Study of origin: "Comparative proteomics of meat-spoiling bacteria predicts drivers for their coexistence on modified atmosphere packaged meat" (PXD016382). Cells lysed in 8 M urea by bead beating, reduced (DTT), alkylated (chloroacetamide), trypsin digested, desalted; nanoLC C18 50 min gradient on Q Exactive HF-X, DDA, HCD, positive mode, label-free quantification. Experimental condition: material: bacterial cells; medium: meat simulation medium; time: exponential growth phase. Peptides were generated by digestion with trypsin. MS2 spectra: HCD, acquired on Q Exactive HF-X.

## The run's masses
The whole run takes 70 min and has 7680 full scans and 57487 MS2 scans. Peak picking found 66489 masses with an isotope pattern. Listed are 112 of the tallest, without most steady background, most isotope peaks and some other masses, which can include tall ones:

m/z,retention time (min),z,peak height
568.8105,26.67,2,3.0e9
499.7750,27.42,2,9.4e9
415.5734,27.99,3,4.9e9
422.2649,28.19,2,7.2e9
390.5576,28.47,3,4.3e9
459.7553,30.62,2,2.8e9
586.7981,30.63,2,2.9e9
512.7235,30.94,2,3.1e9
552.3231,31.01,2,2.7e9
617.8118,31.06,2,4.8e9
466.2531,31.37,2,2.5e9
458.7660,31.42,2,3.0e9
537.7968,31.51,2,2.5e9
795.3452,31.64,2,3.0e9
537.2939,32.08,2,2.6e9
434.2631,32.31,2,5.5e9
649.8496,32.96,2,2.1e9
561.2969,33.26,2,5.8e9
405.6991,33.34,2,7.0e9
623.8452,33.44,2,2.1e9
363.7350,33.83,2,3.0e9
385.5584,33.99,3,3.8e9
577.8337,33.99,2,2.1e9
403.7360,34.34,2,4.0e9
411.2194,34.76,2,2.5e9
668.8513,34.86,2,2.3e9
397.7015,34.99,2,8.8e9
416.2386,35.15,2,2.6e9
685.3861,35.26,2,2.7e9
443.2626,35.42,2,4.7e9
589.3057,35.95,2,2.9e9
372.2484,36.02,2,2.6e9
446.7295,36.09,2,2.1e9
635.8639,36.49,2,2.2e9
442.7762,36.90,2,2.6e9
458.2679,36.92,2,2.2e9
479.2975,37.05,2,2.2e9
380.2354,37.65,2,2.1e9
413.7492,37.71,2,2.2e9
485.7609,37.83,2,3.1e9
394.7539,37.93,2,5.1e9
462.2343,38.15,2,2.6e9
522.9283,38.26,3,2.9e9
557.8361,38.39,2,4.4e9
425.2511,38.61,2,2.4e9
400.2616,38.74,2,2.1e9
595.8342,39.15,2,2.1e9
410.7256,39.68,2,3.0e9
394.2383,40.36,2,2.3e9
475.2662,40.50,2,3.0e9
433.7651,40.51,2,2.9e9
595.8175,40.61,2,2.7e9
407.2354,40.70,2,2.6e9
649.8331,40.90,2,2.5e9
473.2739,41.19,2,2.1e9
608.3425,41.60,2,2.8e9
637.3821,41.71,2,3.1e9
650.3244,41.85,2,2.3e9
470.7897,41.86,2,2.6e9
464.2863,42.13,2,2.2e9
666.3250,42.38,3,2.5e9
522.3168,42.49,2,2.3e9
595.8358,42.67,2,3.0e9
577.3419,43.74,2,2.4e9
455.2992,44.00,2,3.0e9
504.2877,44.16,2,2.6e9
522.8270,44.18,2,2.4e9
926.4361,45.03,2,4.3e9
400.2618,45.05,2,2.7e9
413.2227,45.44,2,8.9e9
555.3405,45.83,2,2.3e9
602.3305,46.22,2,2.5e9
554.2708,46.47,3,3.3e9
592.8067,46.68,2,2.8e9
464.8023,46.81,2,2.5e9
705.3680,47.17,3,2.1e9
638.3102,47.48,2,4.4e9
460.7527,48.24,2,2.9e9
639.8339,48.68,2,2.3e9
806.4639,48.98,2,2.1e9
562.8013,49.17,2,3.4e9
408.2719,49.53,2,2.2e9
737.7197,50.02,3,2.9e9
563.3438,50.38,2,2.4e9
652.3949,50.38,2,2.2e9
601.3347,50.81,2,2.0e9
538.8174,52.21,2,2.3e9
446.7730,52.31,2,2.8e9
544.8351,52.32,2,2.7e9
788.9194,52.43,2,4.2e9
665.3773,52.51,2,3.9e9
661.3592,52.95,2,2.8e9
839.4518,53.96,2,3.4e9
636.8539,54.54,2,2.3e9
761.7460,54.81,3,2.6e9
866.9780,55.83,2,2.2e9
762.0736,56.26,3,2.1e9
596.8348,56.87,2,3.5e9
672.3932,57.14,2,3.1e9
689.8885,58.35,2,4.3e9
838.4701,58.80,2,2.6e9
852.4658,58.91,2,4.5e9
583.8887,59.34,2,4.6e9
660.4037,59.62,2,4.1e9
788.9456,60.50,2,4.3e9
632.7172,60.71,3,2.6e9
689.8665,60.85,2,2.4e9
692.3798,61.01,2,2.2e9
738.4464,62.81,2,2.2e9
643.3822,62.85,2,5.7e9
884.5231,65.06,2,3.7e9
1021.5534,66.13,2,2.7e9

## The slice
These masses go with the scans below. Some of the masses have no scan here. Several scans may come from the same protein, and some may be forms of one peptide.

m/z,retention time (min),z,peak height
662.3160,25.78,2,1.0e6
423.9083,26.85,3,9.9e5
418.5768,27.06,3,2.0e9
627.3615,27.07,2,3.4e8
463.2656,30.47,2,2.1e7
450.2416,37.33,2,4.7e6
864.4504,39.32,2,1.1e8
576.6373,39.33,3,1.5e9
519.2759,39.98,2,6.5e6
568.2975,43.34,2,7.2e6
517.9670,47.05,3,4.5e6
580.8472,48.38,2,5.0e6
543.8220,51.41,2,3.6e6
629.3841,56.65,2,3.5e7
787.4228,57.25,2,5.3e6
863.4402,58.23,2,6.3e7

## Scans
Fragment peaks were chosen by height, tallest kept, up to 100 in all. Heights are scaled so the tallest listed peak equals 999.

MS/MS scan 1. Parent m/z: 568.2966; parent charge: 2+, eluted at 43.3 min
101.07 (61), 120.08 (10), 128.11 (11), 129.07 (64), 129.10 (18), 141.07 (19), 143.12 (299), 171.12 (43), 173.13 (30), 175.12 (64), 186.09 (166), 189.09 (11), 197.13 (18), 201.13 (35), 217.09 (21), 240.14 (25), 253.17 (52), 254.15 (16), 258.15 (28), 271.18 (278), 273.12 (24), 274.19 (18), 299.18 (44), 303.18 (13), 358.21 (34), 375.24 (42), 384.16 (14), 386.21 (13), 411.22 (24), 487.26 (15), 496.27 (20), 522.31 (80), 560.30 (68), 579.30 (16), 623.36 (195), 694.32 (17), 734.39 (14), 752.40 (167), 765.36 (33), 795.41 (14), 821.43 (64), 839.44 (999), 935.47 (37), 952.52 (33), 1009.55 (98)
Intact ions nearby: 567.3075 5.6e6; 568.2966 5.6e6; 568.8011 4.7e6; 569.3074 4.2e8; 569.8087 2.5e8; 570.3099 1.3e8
Call: VTGLADFEQR [0.90]
From: ABC transporter ATP-binding protein (fecE, A0A1D2K9J8)
Explained peaks:
* 175.12 = y1
* 303.18 = y2
* 579.30 = y4
* 694.32 = y5
* 765.36 = y6
* 935.47 = y8
* 201.13 = b2
* 258.15 = b3
* 240.14 = b3-H2O
* 173.13 = a2
* 101.07 = imm(Q)
* 120.08 = imm(F)

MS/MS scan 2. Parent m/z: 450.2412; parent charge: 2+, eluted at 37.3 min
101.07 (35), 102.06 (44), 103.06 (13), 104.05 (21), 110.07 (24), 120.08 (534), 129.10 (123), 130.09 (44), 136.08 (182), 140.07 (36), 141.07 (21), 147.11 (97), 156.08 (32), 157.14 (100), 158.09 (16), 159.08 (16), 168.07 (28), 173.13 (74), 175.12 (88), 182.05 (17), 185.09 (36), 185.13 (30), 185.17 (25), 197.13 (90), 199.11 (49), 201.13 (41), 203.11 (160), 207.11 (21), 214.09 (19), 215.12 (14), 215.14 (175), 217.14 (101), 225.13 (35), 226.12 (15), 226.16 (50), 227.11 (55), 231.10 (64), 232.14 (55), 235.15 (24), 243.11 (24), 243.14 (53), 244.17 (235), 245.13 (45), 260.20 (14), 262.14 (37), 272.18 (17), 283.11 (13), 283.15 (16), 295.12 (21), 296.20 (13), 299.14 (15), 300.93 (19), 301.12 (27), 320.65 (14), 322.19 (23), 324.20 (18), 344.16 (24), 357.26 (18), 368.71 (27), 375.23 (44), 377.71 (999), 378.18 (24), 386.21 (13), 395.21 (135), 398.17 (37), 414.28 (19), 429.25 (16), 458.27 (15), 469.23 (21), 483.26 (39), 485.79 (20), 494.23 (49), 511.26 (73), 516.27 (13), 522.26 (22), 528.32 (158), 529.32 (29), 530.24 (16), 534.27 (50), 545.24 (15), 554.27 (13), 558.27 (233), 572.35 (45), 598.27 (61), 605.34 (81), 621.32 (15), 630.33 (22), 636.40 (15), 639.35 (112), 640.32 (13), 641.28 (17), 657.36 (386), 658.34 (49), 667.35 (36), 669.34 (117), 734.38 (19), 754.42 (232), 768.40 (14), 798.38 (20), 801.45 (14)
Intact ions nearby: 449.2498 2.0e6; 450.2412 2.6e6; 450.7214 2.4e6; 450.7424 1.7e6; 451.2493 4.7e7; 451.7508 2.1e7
Call: ELVYYGR [0.80]; alternatively anything else [0.20]
From: ABC transporter ATP-binding protein (fecE, A0A1D2K9J8), if the peptide is right
Explained peaks:
* 175.12 = y1
* 232.14 = y2
* 395.21 = y3
* 558.27 = y4
* 243.14 = b2
* 158.09 = y1-NH3
* 215.12 = y2-NH3
* 378.18 = y3-NH3
* 640.32 = y5-NH3
* 225.13 = b2-H2O
* 324.20 = b3-H2O
* 102.06 = a1
* 215.14 = a2
* 136.08 = imm(Y)
Another precursor seems to contribute: TEFM(ox)LDK, 2+, precursor 450.22. Ions: y1 147.11, b2 231.10, y2 262.14, y3 375.23, y4 522.26, y5 669.34, y6 798.38

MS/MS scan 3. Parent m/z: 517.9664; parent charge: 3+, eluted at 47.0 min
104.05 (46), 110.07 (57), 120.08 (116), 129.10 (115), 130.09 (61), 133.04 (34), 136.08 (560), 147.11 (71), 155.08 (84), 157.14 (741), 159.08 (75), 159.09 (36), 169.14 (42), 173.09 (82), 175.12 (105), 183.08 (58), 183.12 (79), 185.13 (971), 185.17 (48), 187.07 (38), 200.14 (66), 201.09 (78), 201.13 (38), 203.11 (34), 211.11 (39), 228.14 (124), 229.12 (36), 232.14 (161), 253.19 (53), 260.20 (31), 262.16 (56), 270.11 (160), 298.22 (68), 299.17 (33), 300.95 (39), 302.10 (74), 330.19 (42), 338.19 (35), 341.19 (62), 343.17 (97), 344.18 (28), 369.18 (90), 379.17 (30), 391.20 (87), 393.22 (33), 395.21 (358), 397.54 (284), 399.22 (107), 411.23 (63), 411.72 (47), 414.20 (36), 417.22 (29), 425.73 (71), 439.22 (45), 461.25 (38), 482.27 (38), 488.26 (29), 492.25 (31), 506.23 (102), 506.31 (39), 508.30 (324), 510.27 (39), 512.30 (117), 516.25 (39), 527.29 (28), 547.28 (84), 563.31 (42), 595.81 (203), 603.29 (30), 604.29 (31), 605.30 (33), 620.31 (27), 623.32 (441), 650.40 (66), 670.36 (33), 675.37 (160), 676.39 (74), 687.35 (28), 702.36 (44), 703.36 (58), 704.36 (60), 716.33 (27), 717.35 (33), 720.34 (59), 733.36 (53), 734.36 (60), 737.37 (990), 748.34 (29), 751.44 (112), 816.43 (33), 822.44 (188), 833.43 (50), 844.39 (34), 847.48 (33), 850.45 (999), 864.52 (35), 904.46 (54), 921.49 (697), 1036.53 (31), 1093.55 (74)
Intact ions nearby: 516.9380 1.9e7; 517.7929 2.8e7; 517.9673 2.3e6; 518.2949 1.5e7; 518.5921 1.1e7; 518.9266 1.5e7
Call: TTKPVC(cam)ITYNLLK via the M+1 peak [0.55]; alternatively anything else [0.45]
From: ABC transporter ATP-binding protein (fecE, A0A1D2K9J8), if the peptide is right
Explained peaks:
* 147.11 = y1
* 260.20 = y2
* 650.40 = y5
* 751.44 = y6
* 864.52 = y7
* 203.11 = b2
* 344.18 = b6++
* 129.10 = y1-H2O
* 130.09 = y1-NH3
* 411.23 = b4-NH3
* 133.04 = imm(C(cam))
* 136.08 = imm(Y)

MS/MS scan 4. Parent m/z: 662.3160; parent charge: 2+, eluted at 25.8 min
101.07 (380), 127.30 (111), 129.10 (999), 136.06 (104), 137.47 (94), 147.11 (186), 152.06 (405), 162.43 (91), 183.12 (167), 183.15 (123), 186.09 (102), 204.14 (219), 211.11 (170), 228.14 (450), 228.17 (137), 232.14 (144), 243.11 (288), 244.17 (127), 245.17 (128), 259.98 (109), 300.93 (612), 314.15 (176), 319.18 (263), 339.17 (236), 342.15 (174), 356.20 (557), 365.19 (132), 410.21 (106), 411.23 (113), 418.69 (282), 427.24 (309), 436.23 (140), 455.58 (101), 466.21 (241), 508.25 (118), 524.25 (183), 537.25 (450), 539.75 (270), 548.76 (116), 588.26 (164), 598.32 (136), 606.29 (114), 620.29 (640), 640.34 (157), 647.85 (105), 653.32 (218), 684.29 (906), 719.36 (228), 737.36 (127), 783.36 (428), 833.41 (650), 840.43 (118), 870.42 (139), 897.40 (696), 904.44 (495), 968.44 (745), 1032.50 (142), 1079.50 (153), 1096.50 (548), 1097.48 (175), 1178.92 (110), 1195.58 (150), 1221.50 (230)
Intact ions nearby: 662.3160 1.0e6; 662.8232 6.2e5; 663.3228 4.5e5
Call: LNQANVM(ox)AM(ox)SGR [0.90]
From: Potassium-transporting ATPase ATP-binding subunit (kdpB, A0A2X0RXI4)
Explained peaks:
* 232.14 = y2
* 319.18 = y3
* 466.21 = y4
* 537.25 = y5
* 684.29 = y6
* 783.36 = y7
* 897.40 = y8
* 968.44 = y9
* 1096.50 = y10
* 548.76 = y10++
* 228.14 = b2
* 356.20 = b3
* 427.24 = b4
* 620.29 = y6-CH4SO
* 719.36 = y7-CH4SO
* 833.41 = y8-CH4SO
* 904.44 = y9-CH4SO
* 539.75 = y10-H2O++
* 211.11 = b2-NH3
* 339.17 = b3-NH3
* 410.21 = b4-NH3
* 524.25 = b5-NH3
* 653.32 = p-H2O++
* 186.09 = internal-AN
* 243.11 = internal-NQ
* 314.15 = internal-NQA
* 101.07 = imm(Q)

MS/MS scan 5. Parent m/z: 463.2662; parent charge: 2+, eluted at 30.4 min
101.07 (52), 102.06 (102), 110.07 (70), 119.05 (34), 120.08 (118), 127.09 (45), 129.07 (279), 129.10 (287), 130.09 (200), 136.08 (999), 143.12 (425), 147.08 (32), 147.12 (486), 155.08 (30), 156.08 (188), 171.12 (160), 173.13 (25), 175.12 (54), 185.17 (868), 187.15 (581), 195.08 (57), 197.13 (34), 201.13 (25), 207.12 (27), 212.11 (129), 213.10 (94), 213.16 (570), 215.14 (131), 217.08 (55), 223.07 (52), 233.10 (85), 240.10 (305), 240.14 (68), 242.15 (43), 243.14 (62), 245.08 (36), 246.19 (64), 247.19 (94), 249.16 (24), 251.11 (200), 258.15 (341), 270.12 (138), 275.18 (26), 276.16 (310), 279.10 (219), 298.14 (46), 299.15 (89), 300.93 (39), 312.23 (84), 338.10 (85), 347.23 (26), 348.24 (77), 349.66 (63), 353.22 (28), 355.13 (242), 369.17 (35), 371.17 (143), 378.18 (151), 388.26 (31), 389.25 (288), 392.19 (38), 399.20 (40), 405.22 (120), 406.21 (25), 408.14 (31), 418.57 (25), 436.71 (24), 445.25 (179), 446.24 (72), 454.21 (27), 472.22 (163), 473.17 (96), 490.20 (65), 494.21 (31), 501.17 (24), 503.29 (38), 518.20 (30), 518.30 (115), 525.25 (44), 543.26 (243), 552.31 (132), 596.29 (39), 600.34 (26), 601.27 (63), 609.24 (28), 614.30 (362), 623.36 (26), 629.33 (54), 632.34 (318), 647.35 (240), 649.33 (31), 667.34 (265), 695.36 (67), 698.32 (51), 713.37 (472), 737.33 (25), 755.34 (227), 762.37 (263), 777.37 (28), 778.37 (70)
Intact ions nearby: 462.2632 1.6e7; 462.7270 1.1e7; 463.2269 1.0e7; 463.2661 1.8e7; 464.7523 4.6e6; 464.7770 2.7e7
Call: VIVAATTGGH [0.99]
From: Pyruvate kinase (pyk, A0A1D2LXA8)
Explained peaks:
* 156.08 = y1
* 213.10 = y2
* 270.12 = y3
* 371.17 = y4
* 472.22 = y5
* 543.26 = y6
* 614.30 = y7
* 713.37 = y8
* 213.16 = b2
* 312.23 = b3
* 454.21 = y5-H2O
* 525.25 = y6-H2O
* 596.29 = y7-H2O
* 695.36 = y8-H2O
* 185.17 = a2
* 242.15 = internal-VAA
* 110.07 = imm(H)

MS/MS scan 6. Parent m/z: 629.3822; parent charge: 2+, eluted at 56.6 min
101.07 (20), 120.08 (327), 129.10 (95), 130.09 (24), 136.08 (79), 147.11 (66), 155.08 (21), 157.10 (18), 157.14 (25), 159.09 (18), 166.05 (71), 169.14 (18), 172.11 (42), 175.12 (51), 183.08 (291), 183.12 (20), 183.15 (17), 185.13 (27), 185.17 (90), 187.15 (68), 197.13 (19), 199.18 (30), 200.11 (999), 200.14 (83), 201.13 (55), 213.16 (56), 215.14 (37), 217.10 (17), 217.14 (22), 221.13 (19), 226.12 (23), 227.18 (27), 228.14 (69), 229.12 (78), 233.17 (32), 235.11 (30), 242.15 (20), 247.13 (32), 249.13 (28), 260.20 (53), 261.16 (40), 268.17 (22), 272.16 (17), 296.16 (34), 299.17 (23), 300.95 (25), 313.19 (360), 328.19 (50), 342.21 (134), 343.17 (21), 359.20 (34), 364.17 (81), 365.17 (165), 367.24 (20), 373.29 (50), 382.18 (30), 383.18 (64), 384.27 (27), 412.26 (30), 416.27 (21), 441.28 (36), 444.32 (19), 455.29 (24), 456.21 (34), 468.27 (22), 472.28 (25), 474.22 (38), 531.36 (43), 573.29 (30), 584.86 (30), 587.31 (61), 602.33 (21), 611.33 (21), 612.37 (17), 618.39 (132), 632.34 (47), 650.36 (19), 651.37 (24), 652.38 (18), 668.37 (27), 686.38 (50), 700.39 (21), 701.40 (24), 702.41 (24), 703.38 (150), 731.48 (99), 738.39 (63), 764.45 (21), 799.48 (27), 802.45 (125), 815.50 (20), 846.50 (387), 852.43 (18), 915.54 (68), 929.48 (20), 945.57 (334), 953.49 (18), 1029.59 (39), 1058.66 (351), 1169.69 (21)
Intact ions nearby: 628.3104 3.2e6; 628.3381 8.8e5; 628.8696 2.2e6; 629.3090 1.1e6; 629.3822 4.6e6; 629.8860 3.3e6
Call: AQLVDISSALLK [0.99]
From: Potassium-transporting ATPase ATP-binding subunit (kdpB, A0A2X0RXI4)
Explained peaks:
* 147.11 = y1
* 260.20 = y2
* 373.29 = y3
* 444.32 = y4
* 531.36 = y5
* 618.39 = y6
* 731.48 = y7
* 846.50 = y8
* 945.57 = y9
* 1058.66 = y10
* 200.11 = b2
* 313.19 = b3
* 412.26 = b4
* 129.10 = y1-H2O
* 130.09 = y1-NH3
* 1169.69 = y11-NH3
* 584.86 = y11-H2O++
* 183.08 = b2-NH3
* 296.16 = b3-NH3
* 172.11 = a2
* 384.27 = a4
* 157.14 = internal-AL-CO
* 183.12 = internal-IS-H2O
* 185.13 = internal-AL
* 185.17 = internal-LV-CO
* 199.18 = internal-LL-CO
* 201.13 = internal-IS
* 213.16 = internal-LV
* 227.18 = internal-LL
* 229.12 = internal-DI
* 242.15 = internal-QL
* 272.16 = internal-SAL
* 328.19 = internal-LVD
* 359.20 = internal-ISSA
* 441.28 = internal-LVDI
* 101.07 = imm(Q)

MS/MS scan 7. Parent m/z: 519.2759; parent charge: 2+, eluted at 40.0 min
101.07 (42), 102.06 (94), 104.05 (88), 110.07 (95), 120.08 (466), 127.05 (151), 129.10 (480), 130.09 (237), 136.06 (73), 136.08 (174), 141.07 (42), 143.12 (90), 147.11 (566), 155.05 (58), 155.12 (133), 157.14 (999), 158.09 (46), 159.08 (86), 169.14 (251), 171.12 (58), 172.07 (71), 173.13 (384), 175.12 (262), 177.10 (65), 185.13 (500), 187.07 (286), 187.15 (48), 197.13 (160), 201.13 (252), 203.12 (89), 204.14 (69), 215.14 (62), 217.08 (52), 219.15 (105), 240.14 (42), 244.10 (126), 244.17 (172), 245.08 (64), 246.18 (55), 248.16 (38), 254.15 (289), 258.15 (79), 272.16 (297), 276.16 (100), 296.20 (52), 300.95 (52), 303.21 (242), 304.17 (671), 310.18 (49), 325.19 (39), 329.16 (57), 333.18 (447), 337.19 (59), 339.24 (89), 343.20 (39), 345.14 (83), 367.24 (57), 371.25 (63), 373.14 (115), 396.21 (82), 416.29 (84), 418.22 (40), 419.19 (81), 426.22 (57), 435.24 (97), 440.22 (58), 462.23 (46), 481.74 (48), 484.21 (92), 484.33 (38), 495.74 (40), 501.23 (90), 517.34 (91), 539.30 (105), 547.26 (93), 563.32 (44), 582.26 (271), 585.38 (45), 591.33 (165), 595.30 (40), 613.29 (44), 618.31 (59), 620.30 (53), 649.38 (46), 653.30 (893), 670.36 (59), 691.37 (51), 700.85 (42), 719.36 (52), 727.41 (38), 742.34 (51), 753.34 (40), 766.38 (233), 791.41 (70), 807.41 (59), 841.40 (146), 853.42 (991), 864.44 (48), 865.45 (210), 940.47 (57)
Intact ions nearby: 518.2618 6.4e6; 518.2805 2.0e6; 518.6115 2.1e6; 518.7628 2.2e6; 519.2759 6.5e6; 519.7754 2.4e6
Call: ALSIAYDER [0.99]
From: ABC transporter ATP-binding protein (fecE, A0A1D2K9J8)
Explained peaks:
* 175.12 = y1
* 304.17 = y2
* 419.19 = y3
* 582.26 = y4
* 653.30 = y5
* 766.38 = y6
* 853.42 = y7
* 185.13 = b2
* 272.16 = b3
* 158.09 = y1-NH3
* 254.15 = b3-H2O
* 367.24 = b4-H2O
* 157.14 = a2
* 244.17 = a3
* 102.06 = imm(E)
* 136.08 = imm(Y)

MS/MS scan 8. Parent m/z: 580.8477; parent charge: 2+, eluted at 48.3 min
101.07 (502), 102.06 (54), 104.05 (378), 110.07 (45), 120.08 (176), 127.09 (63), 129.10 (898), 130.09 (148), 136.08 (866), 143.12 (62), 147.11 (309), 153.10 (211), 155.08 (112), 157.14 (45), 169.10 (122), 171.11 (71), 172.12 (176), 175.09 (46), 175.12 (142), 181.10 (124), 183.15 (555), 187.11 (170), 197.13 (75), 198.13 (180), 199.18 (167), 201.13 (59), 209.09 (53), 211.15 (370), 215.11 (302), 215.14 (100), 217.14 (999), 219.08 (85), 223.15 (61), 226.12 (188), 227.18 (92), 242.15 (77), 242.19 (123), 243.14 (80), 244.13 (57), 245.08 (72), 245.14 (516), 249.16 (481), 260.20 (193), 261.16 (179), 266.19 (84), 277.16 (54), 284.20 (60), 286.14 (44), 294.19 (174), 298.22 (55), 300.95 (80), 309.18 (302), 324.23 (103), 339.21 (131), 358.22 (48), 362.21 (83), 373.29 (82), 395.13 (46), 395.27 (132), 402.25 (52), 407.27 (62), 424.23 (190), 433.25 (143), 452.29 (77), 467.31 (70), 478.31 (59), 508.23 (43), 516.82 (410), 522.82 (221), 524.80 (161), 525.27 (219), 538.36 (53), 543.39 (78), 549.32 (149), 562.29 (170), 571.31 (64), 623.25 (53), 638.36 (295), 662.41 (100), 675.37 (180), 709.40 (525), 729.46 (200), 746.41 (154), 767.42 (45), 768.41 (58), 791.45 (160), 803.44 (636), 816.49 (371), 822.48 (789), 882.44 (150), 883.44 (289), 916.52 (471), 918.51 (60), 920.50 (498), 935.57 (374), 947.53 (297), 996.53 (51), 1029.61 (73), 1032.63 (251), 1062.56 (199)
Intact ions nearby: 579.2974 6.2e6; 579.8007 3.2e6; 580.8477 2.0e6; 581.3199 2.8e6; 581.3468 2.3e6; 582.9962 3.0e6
Call: (cam)-APILALTYNK [0.85]; alternatively anything else [0.15]
From: Pyruvate kinase (pyk, A0A1D2LXA8)
Explained peaks:
* 147.11 = y1
* 261.16 = y2
* 424.23 = y3
* 525.27 = y4
* 638.36 = y5
* 709.40 = y6
* 822.48 = y7
* 935.57 = y8
* 1032.63 = y9
* 516.82 = y9++
* 226.12 = b2
* 339.21 = b3
* 452.29 = b4
* 129.10 = y1-H2O
* 130.09 = y1-NH3
* 244.13 = y2-NH3
* 101.07 = a1
* 198.13 = a2
* 298.22 = internal-ILA
* 324.23 = internal-PIL
* 395.27 = internal-PILA
* 136.08 = imm(Y)

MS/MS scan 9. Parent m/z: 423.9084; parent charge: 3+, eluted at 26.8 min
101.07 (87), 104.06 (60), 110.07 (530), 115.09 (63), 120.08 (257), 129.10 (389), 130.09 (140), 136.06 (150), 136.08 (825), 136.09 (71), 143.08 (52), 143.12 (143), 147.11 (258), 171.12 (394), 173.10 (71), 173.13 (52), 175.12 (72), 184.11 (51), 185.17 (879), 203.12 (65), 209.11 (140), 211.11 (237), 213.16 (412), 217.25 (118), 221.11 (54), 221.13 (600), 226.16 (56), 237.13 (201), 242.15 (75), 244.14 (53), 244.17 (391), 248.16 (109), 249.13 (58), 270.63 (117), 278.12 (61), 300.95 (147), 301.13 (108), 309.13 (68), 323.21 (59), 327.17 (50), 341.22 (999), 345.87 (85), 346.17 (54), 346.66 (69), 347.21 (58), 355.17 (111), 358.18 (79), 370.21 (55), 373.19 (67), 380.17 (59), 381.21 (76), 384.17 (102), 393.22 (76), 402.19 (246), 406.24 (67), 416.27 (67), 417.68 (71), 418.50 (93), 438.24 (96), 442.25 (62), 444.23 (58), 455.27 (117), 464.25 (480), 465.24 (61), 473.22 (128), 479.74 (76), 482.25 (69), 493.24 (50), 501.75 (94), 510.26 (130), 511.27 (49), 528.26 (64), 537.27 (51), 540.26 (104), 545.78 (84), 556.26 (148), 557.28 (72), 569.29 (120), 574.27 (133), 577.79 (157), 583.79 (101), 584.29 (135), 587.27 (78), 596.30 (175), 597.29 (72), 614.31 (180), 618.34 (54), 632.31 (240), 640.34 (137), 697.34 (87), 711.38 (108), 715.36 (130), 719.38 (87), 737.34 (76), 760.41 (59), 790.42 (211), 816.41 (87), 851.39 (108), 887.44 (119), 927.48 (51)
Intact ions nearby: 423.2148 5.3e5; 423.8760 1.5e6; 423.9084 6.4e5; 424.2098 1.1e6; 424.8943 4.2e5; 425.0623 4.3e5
Relative to scan 5, the neutral mass is about 344.19 Da heavier. The peaks in common include scan 5's b2. Moved by the same mass: scan 5's y2 to 557.28 (y5 here), y3 to 614.31 (y6 here), y4 to 715.36 (y7 here), y5 to 816.41 (y8 here), y6 to 887.44 (y9 here).
Call: VIVAATTGGH(ox)TAR [0.75]; alternatively anything else [0.25]
From: Pyruvate kinase (pyk, A0A1D2LXA8), if the peptide is right
Explained peaks:
* 175.12 = y1
* 347.21 = y3
* 557.28 = y5
* 614.31 = y6
* 715.36 = y7
* 358.18 = y7++
* 816.41 = y8
* 887.44 = y9
* 444.23 = y9++
* 479.74 = y10++
* 213.16 = b2
* 482.25 = y4-H2O
* 540.26 = y5-NH3
* 270.63 = y5-NH3++
* 596.30 = y6-H2O
* 597.29 = y6-NH3
* 697.34 = y7-H2O
* 185.17 = a2
* 242.15 = internal-VAA
* 110.07 = imm(H)

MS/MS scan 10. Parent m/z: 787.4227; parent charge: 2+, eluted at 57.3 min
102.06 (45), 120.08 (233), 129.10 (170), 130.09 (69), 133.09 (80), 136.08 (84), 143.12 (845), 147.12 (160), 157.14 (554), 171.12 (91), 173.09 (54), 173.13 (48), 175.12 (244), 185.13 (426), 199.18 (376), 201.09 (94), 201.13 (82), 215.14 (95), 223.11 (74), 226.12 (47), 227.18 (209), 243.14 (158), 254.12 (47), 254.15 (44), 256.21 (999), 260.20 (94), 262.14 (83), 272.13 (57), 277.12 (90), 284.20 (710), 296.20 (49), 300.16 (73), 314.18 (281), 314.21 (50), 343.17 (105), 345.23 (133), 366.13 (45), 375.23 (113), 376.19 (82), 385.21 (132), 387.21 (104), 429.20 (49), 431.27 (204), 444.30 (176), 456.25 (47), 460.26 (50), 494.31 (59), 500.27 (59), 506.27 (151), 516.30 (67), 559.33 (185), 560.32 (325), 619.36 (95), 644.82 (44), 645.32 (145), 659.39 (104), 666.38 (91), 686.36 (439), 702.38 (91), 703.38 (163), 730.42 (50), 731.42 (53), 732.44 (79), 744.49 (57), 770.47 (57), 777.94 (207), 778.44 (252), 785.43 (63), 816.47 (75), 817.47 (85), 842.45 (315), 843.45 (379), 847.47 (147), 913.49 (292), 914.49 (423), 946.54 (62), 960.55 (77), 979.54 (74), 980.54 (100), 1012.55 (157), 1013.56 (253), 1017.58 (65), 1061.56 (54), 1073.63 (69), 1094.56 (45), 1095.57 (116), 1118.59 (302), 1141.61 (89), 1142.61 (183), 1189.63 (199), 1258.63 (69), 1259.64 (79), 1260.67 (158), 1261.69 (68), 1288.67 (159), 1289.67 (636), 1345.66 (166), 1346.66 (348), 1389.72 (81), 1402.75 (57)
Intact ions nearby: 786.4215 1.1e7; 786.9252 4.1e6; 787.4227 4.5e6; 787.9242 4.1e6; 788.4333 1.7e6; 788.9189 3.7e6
Call: AIEAAGDVDILMLDK [0.99]
From: Potassium-transporting ATPase ATP-binding subunit (kdpB, A0A2X0RXI4)
Explained peaks:
* 147.12 = y1
* 262.14 = y2
* 375.23 = y3
* 506.27 = y4
* 619.36 = y5
* 732.44 = y6
* 847.47 = y7
* 946.54 = y8
* 1061.56 = y9
* 1118.59 = y10
* 1189.63 = y11
* 1260.67 = y12
* 1389.72 = y13
* 185.13 = b2
* 314.18 = b3
* 385.21 = b4
* 456.25 = b5
* 129.10 = y1-H2O
* 130.09 = y1-NH3
* 686.36 = y13-H2O++
* 157.14 = a2
* 254.12 = internal-EAA-H2O
* 272.13 = internal-EAA
* 343.17 = internal-AGDV
* 102.06 = imm(E)

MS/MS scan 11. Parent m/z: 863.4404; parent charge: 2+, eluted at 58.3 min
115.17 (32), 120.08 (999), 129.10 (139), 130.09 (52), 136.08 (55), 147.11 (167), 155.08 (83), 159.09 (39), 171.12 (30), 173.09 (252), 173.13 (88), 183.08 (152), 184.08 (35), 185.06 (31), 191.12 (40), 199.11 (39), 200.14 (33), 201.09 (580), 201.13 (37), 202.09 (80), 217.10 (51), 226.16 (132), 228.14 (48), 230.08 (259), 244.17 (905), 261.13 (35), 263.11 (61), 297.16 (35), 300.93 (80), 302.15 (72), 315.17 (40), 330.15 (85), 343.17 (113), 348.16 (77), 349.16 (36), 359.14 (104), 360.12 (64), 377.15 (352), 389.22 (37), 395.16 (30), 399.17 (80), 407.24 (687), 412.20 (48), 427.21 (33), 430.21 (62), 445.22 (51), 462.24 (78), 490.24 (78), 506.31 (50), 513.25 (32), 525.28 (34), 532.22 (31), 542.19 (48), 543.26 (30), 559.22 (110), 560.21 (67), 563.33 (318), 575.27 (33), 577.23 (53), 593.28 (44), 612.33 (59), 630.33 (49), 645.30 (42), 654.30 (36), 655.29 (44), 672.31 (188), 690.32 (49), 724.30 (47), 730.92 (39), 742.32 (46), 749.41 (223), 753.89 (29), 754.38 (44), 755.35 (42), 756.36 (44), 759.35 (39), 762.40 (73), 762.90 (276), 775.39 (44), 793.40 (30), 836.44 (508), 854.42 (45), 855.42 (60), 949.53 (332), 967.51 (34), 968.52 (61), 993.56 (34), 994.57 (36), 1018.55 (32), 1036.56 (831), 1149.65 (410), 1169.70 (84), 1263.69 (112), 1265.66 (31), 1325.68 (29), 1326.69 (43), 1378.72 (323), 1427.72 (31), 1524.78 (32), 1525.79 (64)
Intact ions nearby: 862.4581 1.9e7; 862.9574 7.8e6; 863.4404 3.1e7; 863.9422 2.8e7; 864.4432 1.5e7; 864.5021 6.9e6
Call: EAFN(deam)NLSLSWGVYPK [0.98]
From: Pyruvate kinase (pyk, A0A1D2LXA8)
Explained peaks:
* 147.11 = y1
* 244.17 = y2
* 407.24 = y3
* 563.33 = y5
* 749.41 = y6
* 836.44 = y7
* 949.53 = y8
* 1036.56 = y9
* 1149.65 = y10
* 1263.69 = y11
* 1378.72 = y12
* 1525.79 = y13
* 201.09 = b2
* 348.16 = b3
* 577.23 = b5
* 690.32 = b6
* 129.10 = y1-H2O
* 130.09 = y1-NH3
* 226.16 = y2-H2O
* 389.22 = y3-H2O
* 1018.55 = y9-H2O
* 183.08 = b2-H2O
* 330.15 = b3-H2O
* 559.22 = b5-H2O
* 560.21 = b5-NH3
* 672.31 = b6-H2O
* 173.09 = a2
* 173.13 = internal-LS-CO
* 200.14 = internal-NL-CO
* 201.13 = internal-LS
* 202.09 = internal-N(deam)N-CO
* 228.14 = internal-NL
* 230.08 = internal-N(deam)N
* 261.13 = internal-YP
* 263.11 = internal-FN(deam)
* 297.16 = internal-NLS-H2O
* 315.17 = internal-NLS
* 343.17 = internal-N(deam)NL
* 377.15 = internal-FN(deam)N
* 430.21 = internal-SWGV
* 490.24 = internal-FN(deam)NL
* 120.08 = imm(F)
* 136.08 = imm(Y)
* 159.09 = imm(W)

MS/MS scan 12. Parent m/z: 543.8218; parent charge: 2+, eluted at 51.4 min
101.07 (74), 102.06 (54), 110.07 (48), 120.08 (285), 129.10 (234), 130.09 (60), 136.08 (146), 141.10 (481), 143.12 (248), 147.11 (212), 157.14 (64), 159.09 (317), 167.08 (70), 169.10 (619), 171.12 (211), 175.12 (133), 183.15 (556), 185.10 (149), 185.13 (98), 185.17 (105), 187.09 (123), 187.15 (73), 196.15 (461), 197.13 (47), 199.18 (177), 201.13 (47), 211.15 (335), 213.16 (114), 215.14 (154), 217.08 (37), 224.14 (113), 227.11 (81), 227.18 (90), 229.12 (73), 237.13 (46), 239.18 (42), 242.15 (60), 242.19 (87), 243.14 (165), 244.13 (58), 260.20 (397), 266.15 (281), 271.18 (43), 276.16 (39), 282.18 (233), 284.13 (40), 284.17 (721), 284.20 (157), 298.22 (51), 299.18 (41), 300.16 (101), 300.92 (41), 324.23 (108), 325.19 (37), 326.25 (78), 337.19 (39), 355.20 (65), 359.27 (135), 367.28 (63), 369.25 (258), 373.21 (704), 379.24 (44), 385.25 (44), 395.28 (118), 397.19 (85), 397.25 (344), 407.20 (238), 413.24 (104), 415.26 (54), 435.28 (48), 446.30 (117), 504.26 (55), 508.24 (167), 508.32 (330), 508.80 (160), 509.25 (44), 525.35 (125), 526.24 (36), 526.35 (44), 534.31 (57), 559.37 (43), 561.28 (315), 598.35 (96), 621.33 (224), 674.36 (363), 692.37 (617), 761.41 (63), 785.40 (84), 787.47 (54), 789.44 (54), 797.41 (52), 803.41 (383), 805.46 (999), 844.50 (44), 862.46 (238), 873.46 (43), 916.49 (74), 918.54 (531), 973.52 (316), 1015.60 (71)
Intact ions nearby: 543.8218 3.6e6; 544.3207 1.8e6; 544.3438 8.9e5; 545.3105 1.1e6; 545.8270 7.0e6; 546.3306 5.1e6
Call: APILALTYN(-nh3)K [0.75]; alternatively anything else [0.25]
From: Pyruvate kinase (pyk, A0A1D2LXA8), if the peptide is right
Explained peaks:
* 147.11 = y1
* 244.13 = y2
* 407.20 = y3
* 508.24 = y4
* 621.33 = y5
* 692.37 = y6
* 805.46 = y7
* 918.54 = y8
* 1015.60 = y9
* 169.10 = b2
* 282.18 = b3
* 395.28 = b4
* 129.10 = y1-H2O
* 130.09 = y1-NH3
* 227.11 = y2-NH3
* 674.36 = y6-H2O
* 141.10 = a2
* 298.22 = internal-ILA
* 324.23 = internal-PIL
* 136.08 = imm(Y)

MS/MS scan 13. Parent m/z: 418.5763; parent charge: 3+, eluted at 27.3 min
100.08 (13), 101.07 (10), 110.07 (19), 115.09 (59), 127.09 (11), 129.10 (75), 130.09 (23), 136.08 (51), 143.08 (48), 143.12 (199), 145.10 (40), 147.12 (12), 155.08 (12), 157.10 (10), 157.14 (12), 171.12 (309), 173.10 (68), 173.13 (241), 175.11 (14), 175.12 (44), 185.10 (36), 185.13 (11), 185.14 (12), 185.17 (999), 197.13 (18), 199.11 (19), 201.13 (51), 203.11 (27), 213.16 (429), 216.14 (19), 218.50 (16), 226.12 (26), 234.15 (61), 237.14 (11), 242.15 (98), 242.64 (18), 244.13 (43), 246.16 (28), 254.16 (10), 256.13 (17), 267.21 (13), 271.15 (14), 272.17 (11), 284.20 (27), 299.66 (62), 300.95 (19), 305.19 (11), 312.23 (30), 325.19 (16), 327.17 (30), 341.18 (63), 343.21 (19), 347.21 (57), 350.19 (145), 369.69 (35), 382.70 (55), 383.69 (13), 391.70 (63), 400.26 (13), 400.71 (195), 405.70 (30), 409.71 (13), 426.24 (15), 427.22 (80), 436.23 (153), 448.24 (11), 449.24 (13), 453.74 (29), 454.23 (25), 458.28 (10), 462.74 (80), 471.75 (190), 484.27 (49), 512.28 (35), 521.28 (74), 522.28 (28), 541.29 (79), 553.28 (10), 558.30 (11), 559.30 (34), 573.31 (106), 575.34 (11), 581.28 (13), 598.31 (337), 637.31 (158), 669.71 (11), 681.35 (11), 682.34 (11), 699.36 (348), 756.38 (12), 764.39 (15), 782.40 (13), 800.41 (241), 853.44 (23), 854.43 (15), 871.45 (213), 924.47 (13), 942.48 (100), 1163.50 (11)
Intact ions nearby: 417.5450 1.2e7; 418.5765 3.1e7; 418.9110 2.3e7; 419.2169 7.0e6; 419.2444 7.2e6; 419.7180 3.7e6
Compared with scan 5, this peptide measures about 328.19 Da heavier. The peaks in common include scan 5's b2 and b3. Shifted by that mass: scan 5's y1 to 484.27 (y4 here), y2 to 541.29 (y5 here), y3 to 598.31 (y6 here), y4 to 699.36 (y7 here), y5 to 800.41 (y8 here).
Call: VIVAATTGGHTAR [0.99]
From: Pyruvate kinase (pyk, A0A1D2LXA8)
Explained peaks:
* 175.12 = y1
* 246.16 = y2
* 347.21 = y3
* 484.27 = y4
* 242.64 = y4++
* 541.29 = y5
* 271.15 = y5++
* 598.31 = y6
* 299.66 = y6++
* 699.36 = y7
* 350.19 = y7++
* 800.41 = y8
* 400.71 = y8++
* 871.45 = y9
* 436.23 = y9++
* 942.48 = y10
* 471.75 = y10++
* 521.28 = y11++
* 213.16 = b2
* 312.23 = b3
* 581.28 = y6-NH3
* 681.35 = y7-H2O
* 682.34 = y7-NH3
* 341.18 = y7-H2O++
* 782.40 = y8-H2O
* 391.70 = y8-H2O++
* 853.44 = y9-H2O
* 854.43 = y9-NH3
* 427.22 = y9-H2O++
* 924.47 = y10-H2O
* 462.74 = y10-H2O++
* 512.28 = y11-H2O++
* 185.17 = a2
* 115.09 = internal-AA-CO
* 143.08 = internal-AA
* 143.12 = internal-VA-CO
* 145.10 = internal-AT-CO
* 155.08 = internal-AT-H2O
* 171.12 = internal-VA
* 173.10 = internal-AT
* 185.10 = internal-TT-H2O
* 203.11 = internal-TT
* 226.12 = internal-AAT-H2O
* 242.15 = internal-VAA
* 244.13 = internal-AAT
* 284.20 = internal-IVA
* 343.21 = internal-VAAT
* 110.07 = imm(H)

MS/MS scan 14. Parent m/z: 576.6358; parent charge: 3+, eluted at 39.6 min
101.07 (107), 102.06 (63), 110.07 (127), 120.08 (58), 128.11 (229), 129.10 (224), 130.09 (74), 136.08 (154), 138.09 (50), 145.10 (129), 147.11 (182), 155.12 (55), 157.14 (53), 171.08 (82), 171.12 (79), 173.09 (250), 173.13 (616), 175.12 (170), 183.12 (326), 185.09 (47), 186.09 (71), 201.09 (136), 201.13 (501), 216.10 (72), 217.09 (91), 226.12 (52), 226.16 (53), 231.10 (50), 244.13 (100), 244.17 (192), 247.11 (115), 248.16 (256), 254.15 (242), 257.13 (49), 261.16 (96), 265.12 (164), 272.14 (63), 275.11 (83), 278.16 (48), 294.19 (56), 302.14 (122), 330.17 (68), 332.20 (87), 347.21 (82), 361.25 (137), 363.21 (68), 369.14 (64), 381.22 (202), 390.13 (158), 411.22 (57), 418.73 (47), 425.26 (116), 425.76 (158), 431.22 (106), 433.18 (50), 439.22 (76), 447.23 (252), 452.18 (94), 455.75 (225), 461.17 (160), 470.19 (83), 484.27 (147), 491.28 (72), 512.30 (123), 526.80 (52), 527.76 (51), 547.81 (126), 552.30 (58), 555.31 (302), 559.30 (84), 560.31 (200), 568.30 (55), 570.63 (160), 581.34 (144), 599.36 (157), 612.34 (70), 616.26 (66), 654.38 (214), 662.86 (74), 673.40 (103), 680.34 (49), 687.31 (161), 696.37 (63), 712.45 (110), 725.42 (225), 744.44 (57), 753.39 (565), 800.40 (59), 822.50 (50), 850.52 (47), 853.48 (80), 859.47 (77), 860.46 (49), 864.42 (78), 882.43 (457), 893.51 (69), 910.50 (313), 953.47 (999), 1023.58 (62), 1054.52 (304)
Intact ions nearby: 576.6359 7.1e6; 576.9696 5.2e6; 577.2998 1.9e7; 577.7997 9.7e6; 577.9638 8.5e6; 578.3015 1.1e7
Call: QSSTTEAIGQAVAHTAR [0.99]
From: Pyruvate kinase (pyk, A0A1D2LXA8)
Explained peaks:
* 175.12 = y1
* 347.21 = y3
* 484.27 = y4
* 555.31 = y5
* 278.16 = y5++
* 654.38 = y6
* 725.42 = y7
* 363.21 = y7++
* 853.48 = y8
* 910.50 = y9
* 455.75 = y9++
* 1023.58 = y10
* 512.30 = y10++
* 547.81 = y11++
* 612.34 = y12++
* 662.86 = y13++
* 216.10 = b2
* 418.73 = y8-NH3++
* 616.26 = b6-H2O
* 687.31 = b7-H2O
* 101.07 = a1
* 570.63 = p-H2O+++
* 257.13 = internal-GQA
* 302.14 = internal-TEA
* 102.06 = imm(E)
* 110.07 = imm(H)
Another precursor seems to contribute: VTAEGDSISFK, 2+, precursor 577.30. Ions: y1 147.11, b2 201.13, y2 294.19, y3 381.22, y5 581.34, y6 696.37, y7 753.39, y8 882.43, y9 953.47, y10 1054.52

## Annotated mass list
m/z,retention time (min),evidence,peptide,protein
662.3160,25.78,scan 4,LNQANVM(ox)AM(ox)SGR,kdpB
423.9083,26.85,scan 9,VIVAATTGGH(ox)TAR (uncertain),"pyk, if the peptide is right"
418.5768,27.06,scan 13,VIVAATTGGHTAR,pyk
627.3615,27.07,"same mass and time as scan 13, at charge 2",VIVAATTGGHTAR,pyk
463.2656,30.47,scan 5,VIVAATTGGH,pyk
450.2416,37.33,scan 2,ELVYYGR (uncertain),"fecE, if the peptide is right"
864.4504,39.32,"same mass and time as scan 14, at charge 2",QSSTTEAIGQAVAHTAR,pyk
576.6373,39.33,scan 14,QSSTTEAIGQAVAHTAR,pyk
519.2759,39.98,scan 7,ALSIAYDER,fecE
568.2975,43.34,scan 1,VTGLADFEQR,fecE
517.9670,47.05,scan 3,TTKPVC(cam)ITYNLLK via the M+1 peak (uncertain),"fecE, if the peptide is right"
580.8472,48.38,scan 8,(cam)-APILALTYNK,pyk
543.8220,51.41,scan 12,APILALTYN(-nh3)K (uncertain),"pyk, if the peptide is right"
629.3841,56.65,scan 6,AQLVDISSALLK,kdpB
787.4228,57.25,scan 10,AIEAAGDVDILMLDK,kdpB
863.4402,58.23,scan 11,EAFN(deam)NLSLSWGVYPK,pyk

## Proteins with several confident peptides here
- Scans 1 and 7: 2 peptides of ABC transporter ATP-binding protein (fecE, A0A1D2K9J8). These scans cover residues 8-16 and 126-135 of its 261 residues. Scans 2 and 3 may belong here too.
- Scans 4, 6 and 10: 3 peptides of Potassium-transporting ATPase ATP-binding subunit (kdpB, A0A2X0RXI4). These scans cover residues 111-122 and 283-309 of its 683 residues.
- Scans 5, 8, 11, 13 and 14: 5 peptides of Pyruvate kinase (pyk, A0A1D2LXA8). These scans cover residues 353-369, 375-387 and 396-420 of its 474 residues. Scans 9 and 12 may belong here too.